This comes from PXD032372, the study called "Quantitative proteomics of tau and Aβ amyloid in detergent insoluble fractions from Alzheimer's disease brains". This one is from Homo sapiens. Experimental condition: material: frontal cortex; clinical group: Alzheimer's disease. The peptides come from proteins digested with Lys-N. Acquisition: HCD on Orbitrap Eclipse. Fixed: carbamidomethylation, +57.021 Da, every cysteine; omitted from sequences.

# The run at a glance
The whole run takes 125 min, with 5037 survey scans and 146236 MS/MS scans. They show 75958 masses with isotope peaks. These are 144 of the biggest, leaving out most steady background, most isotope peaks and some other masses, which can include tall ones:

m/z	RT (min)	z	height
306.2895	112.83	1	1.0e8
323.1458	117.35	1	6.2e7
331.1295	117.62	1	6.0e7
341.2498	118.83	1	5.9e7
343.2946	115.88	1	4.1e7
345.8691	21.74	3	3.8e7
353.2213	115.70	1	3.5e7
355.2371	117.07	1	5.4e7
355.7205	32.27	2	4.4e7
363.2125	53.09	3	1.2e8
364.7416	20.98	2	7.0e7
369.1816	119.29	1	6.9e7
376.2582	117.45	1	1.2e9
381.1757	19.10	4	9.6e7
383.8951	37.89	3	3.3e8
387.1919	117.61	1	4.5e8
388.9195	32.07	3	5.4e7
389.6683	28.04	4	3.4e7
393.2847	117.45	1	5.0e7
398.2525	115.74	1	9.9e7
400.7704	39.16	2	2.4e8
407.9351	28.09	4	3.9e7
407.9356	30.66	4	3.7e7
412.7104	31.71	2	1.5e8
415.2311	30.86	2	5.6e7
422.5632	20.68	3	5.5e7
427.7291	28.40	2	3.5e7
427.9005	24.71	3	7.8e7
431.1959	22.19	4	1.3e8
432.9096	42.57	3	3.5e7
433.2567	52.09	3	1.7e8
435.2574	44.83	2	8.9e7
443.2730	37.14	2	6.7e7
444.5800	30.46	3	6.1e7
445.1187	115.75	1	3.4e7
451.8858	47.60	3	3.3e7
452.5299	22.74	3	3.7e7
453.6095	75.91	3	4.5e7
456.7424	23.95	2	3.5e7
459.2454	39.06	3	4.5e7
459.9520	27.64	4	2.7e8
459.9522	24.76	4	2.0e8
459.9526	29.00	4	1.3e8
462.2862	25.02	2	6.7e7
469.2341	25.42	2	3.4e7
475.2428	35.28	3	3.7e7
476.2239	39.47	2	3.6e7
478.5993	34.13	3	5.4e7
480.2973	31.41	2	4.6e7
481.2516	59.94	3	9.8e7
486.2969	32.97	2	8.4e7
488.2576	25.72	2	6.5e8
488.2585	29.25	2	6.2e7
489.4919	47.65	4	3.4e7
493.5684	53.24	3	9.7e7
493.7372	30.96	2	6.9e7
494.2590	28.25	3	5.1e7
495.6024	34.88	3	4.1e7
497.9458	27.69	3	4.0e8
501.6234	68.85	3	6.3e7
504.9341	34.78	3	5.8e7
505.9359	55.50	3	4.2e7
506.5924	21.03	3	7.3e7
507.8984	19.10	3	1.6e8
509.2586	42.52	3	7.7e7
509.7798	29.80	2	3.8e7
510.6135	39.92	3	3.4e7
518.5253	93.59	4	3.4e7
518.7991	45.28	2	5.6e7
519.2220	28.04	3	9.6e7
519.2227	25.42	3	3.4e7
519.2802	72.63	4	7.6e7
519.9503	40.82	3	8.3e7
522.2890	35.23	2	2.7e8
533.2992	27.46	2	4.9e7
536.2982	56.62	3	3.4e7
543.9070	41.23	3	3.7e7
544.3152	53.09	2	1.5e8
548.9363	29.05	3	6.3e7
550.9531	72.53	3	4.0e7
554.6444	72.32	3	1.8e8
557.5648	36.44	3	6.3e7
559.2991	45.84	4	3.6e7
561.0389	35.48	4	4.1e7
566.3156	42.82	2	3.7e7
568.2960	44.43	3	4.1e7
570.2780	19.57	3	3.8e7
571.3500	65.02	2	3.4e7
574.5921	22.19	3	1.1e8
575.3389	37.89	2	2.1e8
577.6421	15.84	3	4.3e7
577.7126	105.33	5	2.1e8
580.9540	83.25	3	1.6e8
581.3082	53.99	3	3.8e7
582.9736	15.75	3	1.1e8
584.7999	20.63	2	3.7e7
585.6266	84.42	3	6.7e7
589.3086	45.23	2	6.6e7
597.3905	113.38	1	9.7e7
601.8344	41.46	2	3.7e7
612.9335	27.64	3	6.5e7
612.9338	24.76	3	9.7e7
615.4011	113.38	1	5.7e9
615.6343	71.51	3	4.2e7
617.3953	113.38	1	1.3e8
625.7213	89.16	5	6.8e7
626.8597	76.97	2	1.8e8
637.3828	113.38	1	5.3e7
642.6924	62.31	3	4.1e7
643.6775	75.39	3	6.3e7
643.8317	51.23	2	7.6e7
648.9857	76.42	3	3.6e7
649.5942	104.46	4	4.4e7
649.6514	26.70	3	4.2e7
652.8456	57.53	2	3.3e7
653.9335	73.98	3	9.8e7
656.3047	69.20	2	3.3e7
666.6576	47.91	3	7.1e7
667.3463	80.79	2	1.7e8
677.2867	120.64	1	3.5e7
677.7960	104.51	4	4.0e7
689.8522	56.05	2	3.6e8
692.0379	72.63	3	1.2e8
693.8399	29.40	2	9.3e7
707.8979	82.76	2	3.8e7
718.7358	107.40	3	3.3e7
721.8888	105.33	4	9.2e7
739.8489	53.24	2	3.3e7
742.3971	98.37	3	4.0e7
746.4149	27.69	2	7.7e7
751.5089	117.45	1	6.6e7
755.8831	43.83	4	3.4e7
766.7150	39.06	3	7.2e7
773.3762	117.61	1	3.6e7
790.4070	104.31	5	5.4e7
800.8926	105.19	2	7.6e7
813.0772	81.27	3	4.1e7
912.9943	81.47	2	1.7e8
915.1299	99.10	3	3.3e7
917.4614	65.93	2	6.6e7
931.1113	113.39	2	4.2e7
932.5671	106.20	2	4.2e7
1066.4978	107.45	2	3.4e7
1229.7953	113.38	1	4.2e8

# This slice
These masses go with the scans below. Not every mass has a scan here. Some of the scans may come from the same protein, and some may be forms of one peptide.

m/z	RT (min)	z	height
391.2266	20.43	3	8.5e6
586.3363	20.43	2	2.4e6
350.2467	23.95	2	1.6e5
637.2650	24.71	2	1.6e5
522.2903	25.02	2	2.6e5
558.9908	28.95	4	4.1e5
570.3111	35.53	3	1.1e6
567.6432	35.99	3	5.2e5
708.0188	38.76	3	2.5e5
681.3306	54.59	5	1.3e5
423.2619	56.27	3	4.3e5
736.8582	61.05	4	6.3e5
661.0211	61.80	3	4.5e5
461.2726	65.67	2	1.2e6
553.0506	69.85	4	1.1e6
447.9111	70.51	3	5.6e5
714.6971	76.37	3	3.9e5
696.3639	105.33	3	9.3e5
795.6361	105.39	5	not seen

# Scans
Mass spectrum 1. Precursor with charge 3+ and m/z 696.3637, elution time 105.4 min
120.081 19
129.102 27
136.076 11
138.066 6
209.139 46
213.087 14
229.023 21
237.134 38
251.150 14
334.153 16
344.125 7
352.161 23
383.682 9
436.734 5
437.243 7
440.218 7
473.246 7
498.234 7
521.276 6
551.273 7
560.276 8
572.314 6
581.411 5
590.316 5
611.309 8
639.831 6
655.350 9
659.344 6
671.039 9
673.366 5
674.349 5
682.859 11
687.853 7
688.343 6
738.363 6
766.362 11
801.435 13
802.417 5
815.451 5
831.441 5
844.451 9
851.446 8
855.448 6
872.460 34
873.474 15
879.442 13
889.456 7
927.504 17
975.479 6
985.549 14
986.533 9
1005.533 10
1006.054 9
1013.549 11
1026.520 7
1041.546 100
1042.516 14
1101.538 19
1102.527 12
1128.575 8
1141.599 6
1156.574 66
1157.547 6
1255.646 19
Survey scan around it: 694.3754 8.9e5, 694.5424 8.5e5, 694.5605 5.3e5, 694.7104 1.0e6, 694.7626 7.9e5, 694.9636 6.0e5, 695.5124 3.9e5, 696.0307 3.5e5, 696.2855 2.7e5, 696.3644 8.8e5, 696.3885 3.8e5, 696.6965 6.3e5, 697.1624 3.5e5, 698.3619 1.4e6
Putative peptide: KISGWTQALPDMVVSHLFG with an M+1 precursor
Conf.: very high, 99%
Other candidates: n/a
Source protein: Protein NDRG1 (NDRG1, Q92597)
Peak labels: 473.246 [y(4)], 560.276 [y(5)], 659.344 [y(6)], 889.456 [y(8)], 1101.538 [y(10)], 551.273 [y(10)²⁺], 879.442 [y(16)²⁺], 572.314 [b(5)], 673.366 [b(6)], 801.435 [b(7)], 872.460 [b(8)], 436.734 [b(8)²⁺], 985.549 [b(9)], 655.350 [b(6)-H2O], 855.448 [b(8)-NH3], 590.316 [b(11)-H2O²⁺], 344.125 [int PDM], 120.081 [imm F]

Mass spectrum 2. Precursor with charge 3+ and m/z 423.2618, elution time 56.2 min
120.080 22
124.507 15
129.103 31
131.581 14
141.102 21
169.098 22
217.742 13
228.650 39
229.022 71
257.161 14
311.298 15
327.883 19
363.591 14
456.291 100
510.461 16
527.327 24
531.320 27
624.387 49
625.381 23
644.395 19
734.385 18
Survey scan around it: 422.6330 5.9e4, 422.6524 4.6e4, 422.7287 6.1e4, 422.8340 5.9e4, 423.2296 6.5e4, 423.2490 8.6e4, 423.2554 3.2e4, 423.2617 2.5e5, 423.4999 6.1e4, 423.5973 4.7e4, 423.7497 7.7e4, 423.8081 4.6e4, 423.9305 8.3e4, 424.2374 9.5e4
Putative peptide: KTTLSLPAPAIR
Conf.: high, 90%
Other candidates: n/a
Source protein: Phospholipid phosphatase 3 (PLPP3, O14495)
Peak labels: 456.291 [y(4)], 228.650 [y(4)²⁺], 527.327 [y(5)], 624.387 [y(6)], 531.320 [b(5)], 644.395 [b(6)], 141.102 [int PA-CO], 169.098 [int PA]

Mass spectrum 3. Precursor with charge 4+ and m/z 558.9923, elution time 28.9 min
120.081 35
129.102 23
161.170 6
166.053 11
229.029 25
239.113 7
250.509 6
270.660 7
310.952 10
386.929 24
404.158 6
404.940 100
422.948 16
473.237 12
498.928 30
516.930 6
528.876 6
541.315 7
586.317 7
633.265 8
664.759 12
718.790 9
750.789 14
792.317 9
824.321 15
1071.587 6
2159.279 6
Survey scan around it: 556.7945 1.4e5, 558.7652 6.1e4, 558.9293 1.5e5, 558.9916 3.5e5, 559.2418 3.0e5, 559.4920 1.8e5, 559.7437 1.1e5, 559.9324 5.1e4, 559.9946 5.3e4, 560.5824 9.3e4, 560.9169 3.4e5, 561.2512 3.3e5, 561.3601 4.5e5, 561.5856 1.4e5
Putative peptide: KEQSIFGDHRDEEEETHM(ox)
Conf.: high, 90%
Other candidates: n/a
Source protein: Drebrin (DBN1, Q16643)
Peak labels: 166.053 [y(1)], 404.158 [y(3)], 664.759 [y(10)²⁺], 750.789 [y(12)²⁺], 824.321 [y(13)²⁺], 473.237 [b(4)], 586.317 [b(5)], 239.113 [y(2)-CH4SO], 718.790 [y(12)-CH4SO²⁺], 792.317 [y(13)-CH4SO²⁺], 120.081 [imm F]

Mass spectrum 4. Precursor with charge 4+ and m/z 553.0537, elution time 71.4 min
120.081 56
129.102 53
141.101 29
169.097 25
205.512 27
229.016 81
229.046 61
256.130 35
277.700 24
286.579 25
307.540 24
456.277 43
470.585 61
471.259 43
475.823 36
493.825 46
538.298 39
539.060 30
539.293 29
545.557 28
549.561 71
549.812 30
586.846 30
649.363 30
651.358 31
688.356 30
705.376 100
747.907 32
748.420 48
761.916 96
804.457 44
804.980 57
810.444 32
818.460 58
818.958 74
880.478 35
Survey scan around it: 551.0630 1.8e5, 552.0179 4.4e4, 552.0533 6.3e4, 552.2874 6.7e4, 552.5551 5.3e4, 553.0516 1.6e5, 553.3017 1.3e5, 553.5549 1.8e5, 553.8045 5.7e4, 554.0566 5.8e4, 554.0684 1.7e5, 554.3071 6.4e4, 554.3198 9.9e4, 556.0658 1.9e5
Putative peptide: no reliable match

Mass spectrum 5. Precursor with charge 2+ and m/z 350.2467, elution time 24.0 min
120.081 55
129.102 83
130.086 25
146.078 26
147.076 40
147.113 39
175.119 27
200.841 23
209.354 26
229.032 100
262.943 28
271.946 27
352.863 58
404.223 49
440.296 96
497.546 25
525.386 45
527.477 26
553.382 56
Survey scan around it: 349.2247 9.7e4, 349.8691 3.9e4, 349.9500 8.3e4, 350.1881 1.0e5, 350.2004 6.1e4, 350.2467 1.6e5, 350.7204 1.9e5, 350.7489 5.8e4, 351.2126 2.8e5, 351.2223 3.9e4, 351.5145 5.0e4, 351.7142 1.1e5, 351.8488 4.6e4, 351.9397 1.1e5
Putative peptide: none found

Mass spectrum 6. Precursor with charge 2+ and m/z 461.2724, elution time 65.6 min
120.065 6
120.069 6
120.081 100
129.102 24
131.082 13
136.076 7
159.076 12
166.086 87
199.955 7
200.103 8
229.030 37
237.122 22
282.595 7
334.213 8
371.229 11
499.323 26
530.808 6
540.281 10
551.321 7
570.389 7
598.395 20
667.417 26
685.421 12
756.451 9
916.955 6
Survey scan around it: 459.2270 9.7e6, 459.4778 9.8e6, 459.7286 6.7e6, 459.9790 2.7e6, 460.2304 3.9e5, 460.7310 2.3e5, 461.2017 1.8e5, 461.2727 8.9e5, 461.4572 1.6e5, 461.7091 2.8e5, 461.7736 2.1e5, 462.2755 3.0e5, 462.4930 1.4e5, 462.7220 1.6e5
Putative peptide: KVSLAVSAF
Conf.: high, 95%
Other candidates: n/a
Source protein: PHD finger protein 24 (PHF24, Q9UPV7)
Peak labels: 166.086 [y(1)], 237.122 [y(2)], 499.323 [b(5)], 598.395 [b(6)], 685.421 [b(7)], 756.451 [b(8)], 667.417 [b(7)-H2O], 334.213 [b(7)-H2O²⁺], 131.082 [int SA-CO], 159.076 [int SA], 371.229 [int VSLA], 120.081 [imm F]

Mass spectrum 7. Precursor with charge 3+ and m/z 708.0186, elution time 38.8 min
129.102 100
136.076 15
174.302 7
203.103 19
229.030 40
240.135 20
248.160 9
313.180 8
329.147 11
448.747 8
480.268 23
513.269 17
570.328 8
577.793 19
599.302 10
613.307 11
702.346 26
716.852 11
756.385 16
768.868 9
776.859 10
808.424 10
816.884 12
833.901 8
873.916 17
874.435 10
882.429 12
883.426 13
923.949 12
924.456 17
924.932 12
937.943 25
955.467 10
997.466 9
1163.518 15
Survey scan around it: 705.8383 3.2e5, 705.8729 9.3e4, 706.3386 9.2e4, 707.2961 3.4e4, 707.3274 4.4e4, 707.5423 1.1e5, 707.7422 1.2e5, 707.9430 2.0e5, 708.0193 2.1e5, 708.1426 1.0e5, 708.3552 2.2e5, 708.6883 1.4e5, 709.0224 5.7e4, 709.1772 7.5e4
Putative peptide: KEQAIGEYEDLRAENQKT
Conf.: high, 90%
Other candidates: n/a
Source protein: Shootin-1 (SHTN1, A0MZ66)
Peak labels: 248.160 [y(2)], 480.268 [y(8)²⁺], 776.859 [y(13)²⁺], 997.466 [y(17)²⁺], 570.328 [b(5)], 756.385 [b(7)], 1163.518 [b(10)], 716.852 [b(12)²⁺], 816.884 [b(14)²⁺], 873.916 [b(15)²⁺], 937.943 [b(16)²⁺], 923.949 [y(16)-H2O²⁺], 240.135 [b(2)-H2O], 702.346 [precursor-NH3³⁺], 329.147 [int EQA], 136.076 [imm Y], 924.456 [y(16)-H2O²⁺+i]

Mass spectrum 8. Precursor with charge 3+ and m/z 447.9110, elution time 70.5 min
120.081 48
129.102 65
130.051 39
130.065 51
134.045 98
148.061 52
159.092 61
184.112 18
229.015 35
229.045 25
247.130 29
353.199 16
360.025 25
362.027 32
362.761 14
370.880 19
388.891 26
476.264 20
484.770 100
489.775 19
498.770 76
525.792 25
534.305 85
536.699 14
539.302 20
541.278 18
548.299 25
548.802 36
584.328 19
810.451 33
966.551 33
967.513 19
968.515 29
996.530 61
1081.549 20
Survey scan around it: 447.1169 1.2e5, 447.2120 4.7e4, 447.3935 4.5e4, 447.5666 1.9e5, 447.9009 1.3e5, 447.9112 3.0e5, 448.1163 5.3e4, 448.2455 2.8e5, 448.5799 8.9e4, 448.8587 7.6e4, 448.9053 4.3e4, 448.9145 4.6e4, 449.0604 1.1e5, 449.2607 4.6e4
Putative peptide: KGSFK(me2)YAWVLD
Conf.: very low, 35%
Other candidates: n/a
Source protein: Elongation factor 1-alpha 2 (EEF1A2, Q05639) (or a close relative), if the peptide is right
Peak labels: 134.045 [y(1)], 247.130 [y(2)], 810.451 [b(7)], 996.530 [b(8)], 498.770 [b(8)²⁺], 548.299 [b(9)²⁺], 539.302 [b(9)-H2O²⁺], 120.081 [imm F], 159.092 [imm W]

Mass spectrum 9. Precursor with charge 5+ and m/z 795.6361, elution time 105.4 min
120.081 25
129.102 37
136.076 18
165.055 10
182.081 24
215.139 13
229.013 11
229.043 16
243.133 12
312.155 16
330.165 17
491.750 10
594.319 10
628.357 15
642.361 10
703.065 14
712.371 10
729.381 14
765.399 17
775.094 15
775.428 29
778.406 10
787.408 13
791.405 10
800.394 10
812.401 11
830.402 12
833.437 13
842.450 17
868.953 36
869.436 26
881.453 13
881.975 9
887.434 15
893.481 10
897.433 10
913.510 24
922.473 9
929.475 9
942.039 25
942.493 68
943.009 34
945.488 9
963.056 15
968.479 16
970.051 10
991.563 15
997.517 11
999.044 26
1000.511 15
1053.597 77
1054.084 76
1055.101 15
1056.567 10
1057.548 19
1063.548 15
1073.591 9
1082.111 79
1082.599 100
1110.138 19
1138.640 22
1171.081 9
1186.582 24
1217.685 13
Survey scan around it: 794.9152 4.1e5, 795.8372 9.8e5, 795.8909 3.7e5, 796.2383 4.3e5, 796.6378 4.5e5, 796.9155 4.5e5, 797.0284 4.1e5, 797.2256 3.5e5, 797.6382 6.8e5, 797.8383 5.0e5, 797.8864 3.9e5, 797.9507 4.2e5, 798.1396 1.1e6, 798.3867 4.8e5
Putative peptide: unknown

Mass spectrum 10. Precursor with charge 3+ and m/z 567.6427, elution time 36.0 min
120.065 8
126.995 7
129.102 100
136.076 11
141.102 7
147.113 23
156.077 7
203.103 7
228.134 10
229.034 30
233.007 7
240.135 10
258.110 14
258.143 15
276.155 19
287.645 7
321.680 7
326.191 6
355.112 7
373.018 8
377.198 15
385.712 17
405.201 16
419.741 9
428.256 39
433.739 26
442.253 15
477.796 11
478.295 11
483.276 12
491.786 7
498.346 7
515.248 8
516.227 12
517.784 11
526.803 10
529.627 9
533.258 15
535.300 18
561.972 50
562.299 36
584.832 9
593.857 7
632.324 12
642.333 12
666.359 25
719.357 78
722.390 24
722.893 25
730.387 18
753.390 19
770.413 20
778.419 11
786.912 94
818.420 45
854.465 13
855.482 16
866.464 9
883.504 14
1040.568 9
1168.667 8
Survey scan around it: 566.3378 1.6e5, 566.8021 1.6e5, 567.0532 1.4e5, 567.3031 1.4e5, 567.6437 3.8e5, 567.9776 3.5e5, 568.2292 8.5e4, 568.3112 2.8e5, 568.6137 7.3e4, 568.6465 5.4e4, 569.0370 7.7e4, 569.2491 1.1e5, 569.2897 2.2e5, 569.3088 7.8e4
Putative peptide: KELRDQIVSVQEEK
Conf.: very high, 99%
Other candidates: n/a
Source protein: Shootin-1 (SHTN1, A0MZ66)
Peak labels: 147.113 [y(1)], 276.155 [y(2)], 405.201 [y(3)], 203.103 [y(3)²⁺], 533.258 [y(4)], 632.324 [y(5)], 719.357 [y(6)], 818.420 [y(7)], 722.390 [y(12)²⁺], 786.912 [y(13)²⁺], 258.143 [b(2)], 321.680 [b(5)²⁺], 770.413 [b(6)], 385.712 [b(6)²⁺], 883.504 [b(7)], 442.253 [b(7)²⁺], 491.786 [b(8)²⁺], 535.300 [b(9)²⁺], 1168.667 [b(10)], 584.832 [b(10)²⁺], 129.102 [y(1)-H2O], 515.248 [y(4)-H2O], 516.227 [y(4)-NH3], 240.135 [b(2)-H2O], 753.390 [b(6)-NH3], 377.198 [b(6)-NH3²⁺], 866.464 [b(7)-NH3], 433.739 [b(7)-NH3²⁺], 483.276 [b(8)-NH3²⁺], 561.972 [precursor-NH3³⁺], 228.134 [int VQ], 258.110 [int QE], 722.893 [y(12)²⁺+i]

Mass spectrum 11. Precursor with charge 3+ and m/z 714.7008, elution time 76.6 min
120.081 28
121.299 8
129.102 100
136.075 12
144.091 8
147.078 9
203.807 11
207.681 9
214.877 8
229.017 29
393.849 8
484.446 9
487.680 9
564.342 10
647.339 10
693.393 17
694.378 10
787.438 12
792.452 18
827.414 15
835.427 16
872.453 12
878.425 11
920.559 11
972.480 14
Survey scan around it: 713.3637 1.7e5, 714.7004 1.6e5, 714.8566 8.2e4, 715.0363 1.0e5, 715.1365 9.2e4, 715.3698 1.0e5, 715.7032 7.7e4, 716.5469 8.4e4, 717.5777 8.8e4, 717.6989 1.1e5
Putative peptide: KASWSSLSMDEKVELYRI
Conf.: high, 90%
Other candidates: n/a
Source protein: Cytochrome c oxidase subunit 4 isoform 1, mitochondrial (COX4I1, P13073)
Peak labels: 564.342 [y(4)], 693.393 [y(5)], 792.452 [y(6)], 920.559 [y(7)], 835.427 [y(14)²⁺], 144.091 [b(3)²⁺], 136.075 [imm Y]

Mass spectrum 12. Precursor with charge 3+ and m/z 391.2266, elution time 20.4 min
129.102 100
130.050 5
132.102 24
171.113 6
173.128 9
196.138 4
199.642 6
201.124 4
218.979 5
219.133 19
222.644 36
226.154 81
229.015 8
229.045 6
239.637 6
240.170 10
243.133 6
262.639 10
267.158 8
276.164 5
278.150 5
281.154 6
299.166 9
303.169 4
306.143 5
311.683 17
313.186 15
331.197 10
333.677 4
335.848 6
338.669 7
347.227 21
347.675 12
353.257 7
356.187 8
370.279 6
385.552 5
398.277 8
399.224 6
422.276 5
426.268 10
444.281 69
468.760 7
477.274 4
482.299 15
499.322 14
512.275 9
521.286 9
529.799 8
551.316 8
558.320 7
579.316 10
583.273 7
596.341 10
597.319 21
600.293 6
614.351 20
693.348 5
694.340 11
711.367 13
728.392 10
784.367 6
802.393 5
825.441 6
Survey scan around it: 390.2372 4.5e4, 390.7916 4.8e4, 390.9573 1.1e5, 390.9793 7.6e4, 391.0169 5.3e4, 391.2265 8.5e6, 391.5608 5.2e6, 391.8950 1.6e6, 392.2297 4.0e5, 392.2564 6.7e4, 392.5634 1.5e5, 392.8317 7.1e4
Putative peptide: KKLEDNPKSL
Conf.: very high, 99%
Other candidates: n/a
Source protein: Elongation factor 1-alpha 2 (EEF1A2, Q05639)
Peak labels: 132.102 [y(1)], 219.133 [y(2)], 347.227 [y(3)], 444.281 [y(4)], 222.644 [y(4)²⁺], 558.320 [y(5)], 802.393 [y(7)], 129.102 [b(2)²⁺], 370.279 [b(3)], 499.322 [b(4)], 614.351 [b(5)], 728.392 [b(6)], 825.441 [b(7)], 477.274 [b(8)²⁺], 201.124 [y(2)-H2O], 426.268 [y(4)-H2O], 240.170 [b(2)-NH3], 353.257 [b(3)-NH3], 482.299 [b(4)-NH3], 596.341 [b(5)-H2O], 597.319 [b(5)-NH3], 299.166 [b(5)-NH3²⁺], 711.367 [b(6)-NH3], 356.187 [b(6)-NH3²⁺], 468.760 [b(8)-NH3²⁺], 512.275 [b(9)-NH3²⁺], 385.552 [precursor-NH3³⁺], 226.154 [int PK], 243.133 [int LE], 313.186 [int PKS]

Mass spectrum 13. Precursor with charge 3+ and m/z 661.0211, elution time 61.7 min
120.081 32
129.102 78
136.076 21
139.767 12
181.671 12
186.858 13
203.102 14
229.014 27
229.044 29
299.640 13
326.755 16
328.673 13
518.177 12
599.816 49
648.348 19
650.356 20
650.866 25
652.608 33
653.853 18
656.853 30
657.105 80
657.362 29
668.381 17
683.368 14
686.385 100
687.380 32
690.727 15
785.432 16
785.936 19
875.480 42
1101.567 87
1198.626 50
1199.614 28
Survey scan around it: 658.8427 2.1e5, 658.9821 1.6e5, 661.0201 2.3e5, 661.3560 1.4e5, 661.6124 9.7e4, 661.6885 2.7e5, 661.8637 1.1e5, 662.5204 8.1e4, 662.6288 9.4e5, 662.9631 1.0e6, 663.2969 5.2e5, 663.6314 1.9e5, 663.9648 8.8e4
Putative peptide: KQIATSGPPPEGGLRWTVS
Conf.: high, 90%
Other candidates: n/a
Source protein: Small VCP/p97-interacting protein (SVIP, Q8NHG7)
Peak labels: 648.348 [y(5)], 875.480 [y(8)], 1101.567 [y(10)], 1198.626 [y(11)], 599.816 [y(11)²⁺], 686.385 [b(7)], 120.081 [b(2)-H2O²⁺], 668.381 [b(7)-H2O]

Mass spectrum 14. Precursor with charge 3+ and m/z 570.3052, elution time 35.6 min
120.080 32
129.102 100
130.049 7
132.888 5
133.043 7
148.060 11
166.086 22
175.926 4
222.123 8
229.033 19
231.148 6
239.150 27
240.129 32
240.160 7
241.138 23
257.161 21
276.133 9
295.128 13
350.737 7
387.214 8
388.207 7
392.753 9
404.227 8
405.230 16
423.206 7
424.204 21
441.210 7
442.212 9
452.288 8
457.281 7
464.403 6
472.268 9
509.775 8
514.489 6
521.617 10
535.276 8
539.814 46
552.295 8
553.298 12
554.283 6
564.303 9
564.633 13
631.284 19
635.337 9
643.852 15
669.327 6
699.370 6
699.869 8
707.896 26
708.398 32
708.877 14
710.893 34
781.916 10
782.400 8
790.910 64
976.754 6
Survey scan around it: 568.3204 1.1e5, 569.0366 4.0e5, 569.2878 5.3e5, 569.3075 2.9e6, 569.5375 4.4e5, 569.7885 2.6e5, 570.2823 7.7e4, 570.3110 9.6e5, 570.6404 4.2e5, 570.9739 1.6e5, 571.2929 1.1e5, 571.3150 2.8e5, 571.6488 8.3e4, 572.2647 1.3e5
Putative peptide: KCGGIDKR(me2)TIEKFE
Conf.: low, 45%
Other candidates: KCGGIDK(me2)RTIEKFE - very low, 35%
The peaks do not settle the modification site.
Source protein: Elongation factor 1-alpha 2 (EEF1A2, Q05639) (or a close relative)
Peak labels, assuming the first: 148.060 [y(1)], 295.128 [y(2)], 539.814 [y(8)²⁺], 710.893 [y(12)²⁺], 790.910 [y(13)²⁺], 631.284 [b(6)], 472.268 [b(8)²⁺], 643.852 [b(11)²⁺], 707.896 [b(12)²⁺], 130.049 [y(1)-H2O], 781.916 [y(13)-H2O²⁺], 782.400 [y(13)-NH3²⁺], 635.337 [b(11)-NH3²⁺], 699.370 [b(12)-NH3²⁺], 564.303 [precursor-H2O³⁺], 564.633 [precursor-NH3³⁺], 120.080 [imm F], 133.043 [imm C(cam)], 699.869 [b(12)-NH3²⁺+i], 708.398 [b(12)²⁺+i]

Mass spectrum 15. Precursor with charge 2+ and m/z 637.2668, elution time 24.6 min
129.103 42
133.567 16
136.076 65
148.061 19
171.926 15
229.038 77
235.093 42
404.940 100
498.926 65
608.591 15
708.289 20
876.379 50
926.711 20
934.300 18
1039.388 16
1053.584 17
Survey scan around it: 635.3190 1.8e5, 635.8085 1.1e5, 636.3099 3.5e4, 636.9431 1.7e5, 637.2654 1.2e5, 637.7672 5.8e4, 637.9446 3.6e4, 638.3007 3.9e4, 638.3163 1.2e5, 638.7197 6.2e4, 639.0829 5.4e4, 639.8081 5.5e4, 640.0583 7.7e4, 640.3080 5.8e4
Putative peptide: KM(ox)DSTEPAYSE
Conf.: high, 90%
Other candidates: n/a
Source protein: Elongation factor 1-alpha 2 (EEF1A2, Q05639)
Peak labels: 148.061 [y(1)], 235.093 [y(2)], 708.289 [b(6)], 876.379 [b(8)], 136.076 [imm Y]

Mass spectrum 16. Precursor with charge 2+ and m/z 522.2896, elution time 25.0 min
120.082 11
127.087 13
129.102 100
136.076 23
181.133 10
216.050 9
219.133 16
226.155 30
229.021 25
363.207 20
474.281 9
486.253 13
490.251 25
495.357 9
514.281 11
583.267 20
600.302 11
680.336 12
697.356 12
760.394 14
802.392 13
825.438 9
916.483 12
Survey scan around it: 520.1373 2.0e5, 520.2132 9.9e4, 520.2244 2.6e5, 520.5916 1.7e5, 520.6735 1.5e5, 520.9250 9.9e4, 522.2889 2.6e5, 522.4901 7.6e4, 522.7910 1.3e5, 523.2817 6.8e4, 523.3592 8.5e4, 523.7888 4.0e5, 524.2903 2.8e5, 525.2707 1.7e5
Relative to scan 12, the neutral mass is about 128.09 Da lighter. The peaks in common include that scan's y(2) and y(7). Shifted by that mass: that scan's b(5) to 486.253 (b(4) here), b(6) to 600.302 (b(5) here), b(7) to 697.356 (b(6) here).
Putative peptide: KLEDNPKSL
Conf.: very high, 99%
Other candidates: n/a
Source protein: Elongation factor 1-alpha 2 (EEF1A2, Q05639)
Peak labels: 219.133 [y(2)], 802.392 [y(7)], 486.253 [b(4)], 600.302 [b(5)], 697.356 [b(6)], 825.438 [b(7)], 583.267 [b(5)-NH3], 680.336 [b(6)-NH3]

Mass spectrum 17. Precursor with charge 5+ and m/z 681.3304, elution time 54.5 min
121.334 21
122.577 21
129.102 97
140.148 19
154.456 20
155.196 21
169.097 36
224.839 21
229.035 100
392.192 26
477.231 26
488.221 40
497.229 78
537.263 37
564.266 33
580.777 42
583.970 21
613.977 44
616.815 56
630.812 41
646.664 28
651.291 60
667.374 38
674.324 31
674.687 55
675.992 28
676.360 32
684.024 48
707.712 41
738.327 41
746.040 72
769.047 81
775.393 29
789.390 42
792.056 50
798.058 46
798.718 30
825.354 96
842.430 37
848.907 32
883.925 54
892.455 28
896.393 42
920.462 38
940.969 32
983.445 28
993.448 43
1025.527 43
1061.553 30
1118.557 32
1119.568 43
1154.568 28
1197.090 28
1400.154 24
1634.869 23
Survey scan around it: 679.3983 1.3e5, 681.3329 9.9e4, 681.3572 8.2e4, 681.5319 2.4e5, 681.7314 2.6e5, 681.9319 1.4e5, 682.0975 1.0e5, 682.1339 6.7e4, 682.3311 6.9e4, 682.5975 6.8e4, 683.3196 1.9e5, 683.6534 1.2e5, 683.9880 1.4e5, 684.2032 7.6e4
Putative peptide: KRFPEAPSCSVSISHVGPIADSSPASSSSKSQD
Conf.: high, 90%
Other candidates: n/a
Source protein: PHD finger protein 24 (PHF24, Q9UPV7)
Peak labels: 477.231 [y(4)], 564.266 [y(5)], 651.291 [y(6)], 738.327 [y(7)], 825.354 [y(8)], 896.393 [y(9)], 993.448 [y(10)], 497.229 [y(10)²⁺], 537.263 [b(9)²⁺], 580.777 [b(10)²⁺], 842.430 [b(15)²⁺], 920.462 [b(17)²⁺], 613.977 [b(17)³⁺], 1025.527 [b(19)²⁺], 684.024 [b(19)³⁺], 707.712 [b(20)³⁺], 1118.557 [b(21)²⁺], 746.040 [b(21)³⁺], 488.221 [y(10)-H2O²⁺], 1197.090 [b(23)-NH3²⁺], 169.097 [int AP]

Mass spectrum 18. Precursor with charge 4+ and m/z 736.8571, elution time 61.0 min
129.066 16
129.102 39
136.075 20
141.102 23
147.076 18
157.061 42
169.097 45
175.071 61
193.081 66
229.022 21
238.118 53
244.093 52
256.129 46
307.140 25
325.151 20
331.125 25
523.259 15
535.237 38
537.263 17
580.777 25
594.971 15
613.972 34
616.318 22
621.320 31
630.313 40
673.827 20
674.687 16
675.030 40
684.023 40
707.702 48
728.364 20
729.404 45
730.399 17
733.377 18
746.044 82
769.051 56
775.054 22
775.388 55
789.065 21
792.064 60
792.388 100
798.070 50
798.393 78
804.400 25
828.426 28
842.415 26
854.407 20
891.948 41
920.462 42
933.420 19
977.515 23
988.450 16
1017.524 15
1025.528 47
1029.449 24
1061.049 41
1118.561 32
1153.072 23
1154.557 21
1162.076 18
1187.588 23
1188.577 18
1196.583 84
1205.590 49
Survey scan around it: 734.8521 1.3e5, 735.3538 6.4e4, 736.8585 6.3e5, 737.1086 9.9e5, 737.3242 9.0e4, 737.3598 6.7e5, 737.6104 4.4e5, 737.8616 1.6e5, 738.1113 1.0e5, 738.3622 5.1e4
Relative to scan 17, this peptide measures about 458.22 Da lighter. Recurring here: that scan's b(15)²⁺, b(17)²⁺, b(17)³⁺, b(19)²⁺, b(19)³⁺, b(20)³⁺, b(21)²⁺ and b(21)³⁺. Moved by the same mass: that scan's y(6) to 193.081 (y(2) here), y(10) to 535.237 (y(6) here).
Putative peptide: KRFPEAPSCSVSISHVGPIADSSPASSSS
Conf.: very high, 99%
Other candidates: n/a
Source protein: PHD finger protein 24 (PHF24, Q9UPV7)
Peak labels: 193.081 [y(2)], 535.237 [y(6)], 729.404 [b(6)], 537.263 [b(9)²⁺], 580.777 [b(10)²⁺], 630.313 [b(11)²⁺], 673.827 [b(12)²⁺], 842.415 [b(15)²⁺], 891.948 [b(16)²⁺], 594.971 [b(16)³⁺], 920.462 [b(17)²⁺], 613.972 [b(17)³⁺], 1025.528 [b(19)²⁺], 684.023 [b(19)³⁺], 1061.049 [b(20)²⁺], 707.702 [b(20)³⁺], 1118.561 [b(21)²⁺], 746.044 [b(21)³⁺], 1162.076 [b(22)²⁺], 775.054 [b(22)³⁺], 1205.590 [b(23)²⁺], 175.071 [y(2)-H2O], 1153.072 [b(22)-H2O²⁺], 1196.583 [b(23)-H2O²⁺], 141.102 [int AP-CO], 169.097 [int AP], 238.118 [int APS-H2O], 256.129 [int APS], 775.388 [b(22)³⁺+i]

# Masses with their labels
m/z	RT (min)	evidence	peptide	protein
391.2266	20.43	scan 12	KKLEDNPKSL	EEF1A2
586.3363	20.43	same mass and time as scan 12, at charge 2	KKLEDNPKSL	EEF1A2
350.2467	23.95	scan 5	unlabelled	-
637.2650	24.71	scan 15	KM(ox)DSTEPAYSE	EEF1A2
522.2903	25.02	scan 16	KLEDNPKSL	EEF1A2
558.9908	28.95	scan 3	KEQSIFGDHRDEEEETHM(ox)	DBN1
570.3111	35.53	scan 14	KCGGIDKR(me2)TIEKFE (site uncertain)	EEF1A2 (or a close relative)
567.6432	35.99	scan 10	KELRDQIVSVQEEK	SHTN1
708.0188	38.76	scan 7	KEQAIGEYEDLRAENQKT	SHTN1
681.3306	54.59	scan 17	KRFPEAPSCSVSISHVGPIADSSPASSSSKSQD	PHF24
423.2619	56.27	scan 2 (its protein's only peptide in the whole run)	KTTLSLPAPAIR	PLPP3 (rests on one peptide)
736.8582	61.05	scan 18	KRFPEAPSCSVSISHVGPIADSSPASSSS	PHF24
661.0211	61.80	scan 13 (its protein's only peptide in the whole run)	KQIATSGPPPEGGLRWTVS	SVIP (rests on one peptide)
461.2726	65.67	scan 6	KVSLAVSAF	PHF24
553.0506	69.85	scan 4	unlabelled	-
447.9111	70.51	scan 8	KGSFK(me2)YAWVLD (only a guess)	EEF1A2 (or a close relative), if the peptide is right
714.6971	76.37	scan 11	KASWSSLSMDEKVELYRI	COX4I1
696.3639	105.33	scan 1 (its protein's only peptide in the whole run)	KISGWTQALPDMVVSHLFG with an M+1 precursor	NDRG1 (rests on one peptide)
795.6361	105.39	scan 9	unlabelled	-

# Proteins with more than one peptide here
- Scans 6, 17 and 18: 3 peptides of PHD finger protein 24 (PHF24, Q9UPV7). These scans cover residues 16-24 and 326-358 of its 400 residues.
- Scans 7 and 10: 2 peptides of Shootin-1 (SHTN1, A0MZ66). These scans cover residues 17-34 and 145-158 of its 631 residues.
- Scans 12, 14, 15 and 16: 4 peptides of Elongation factor 1-alpha 2 (EEF1A2, Q05639). These scans cover residues 30-43, 154-164 and 385-394 of its 463 residues. 1 of the peptides could also come from a close relative. Scan 8 may belong here too.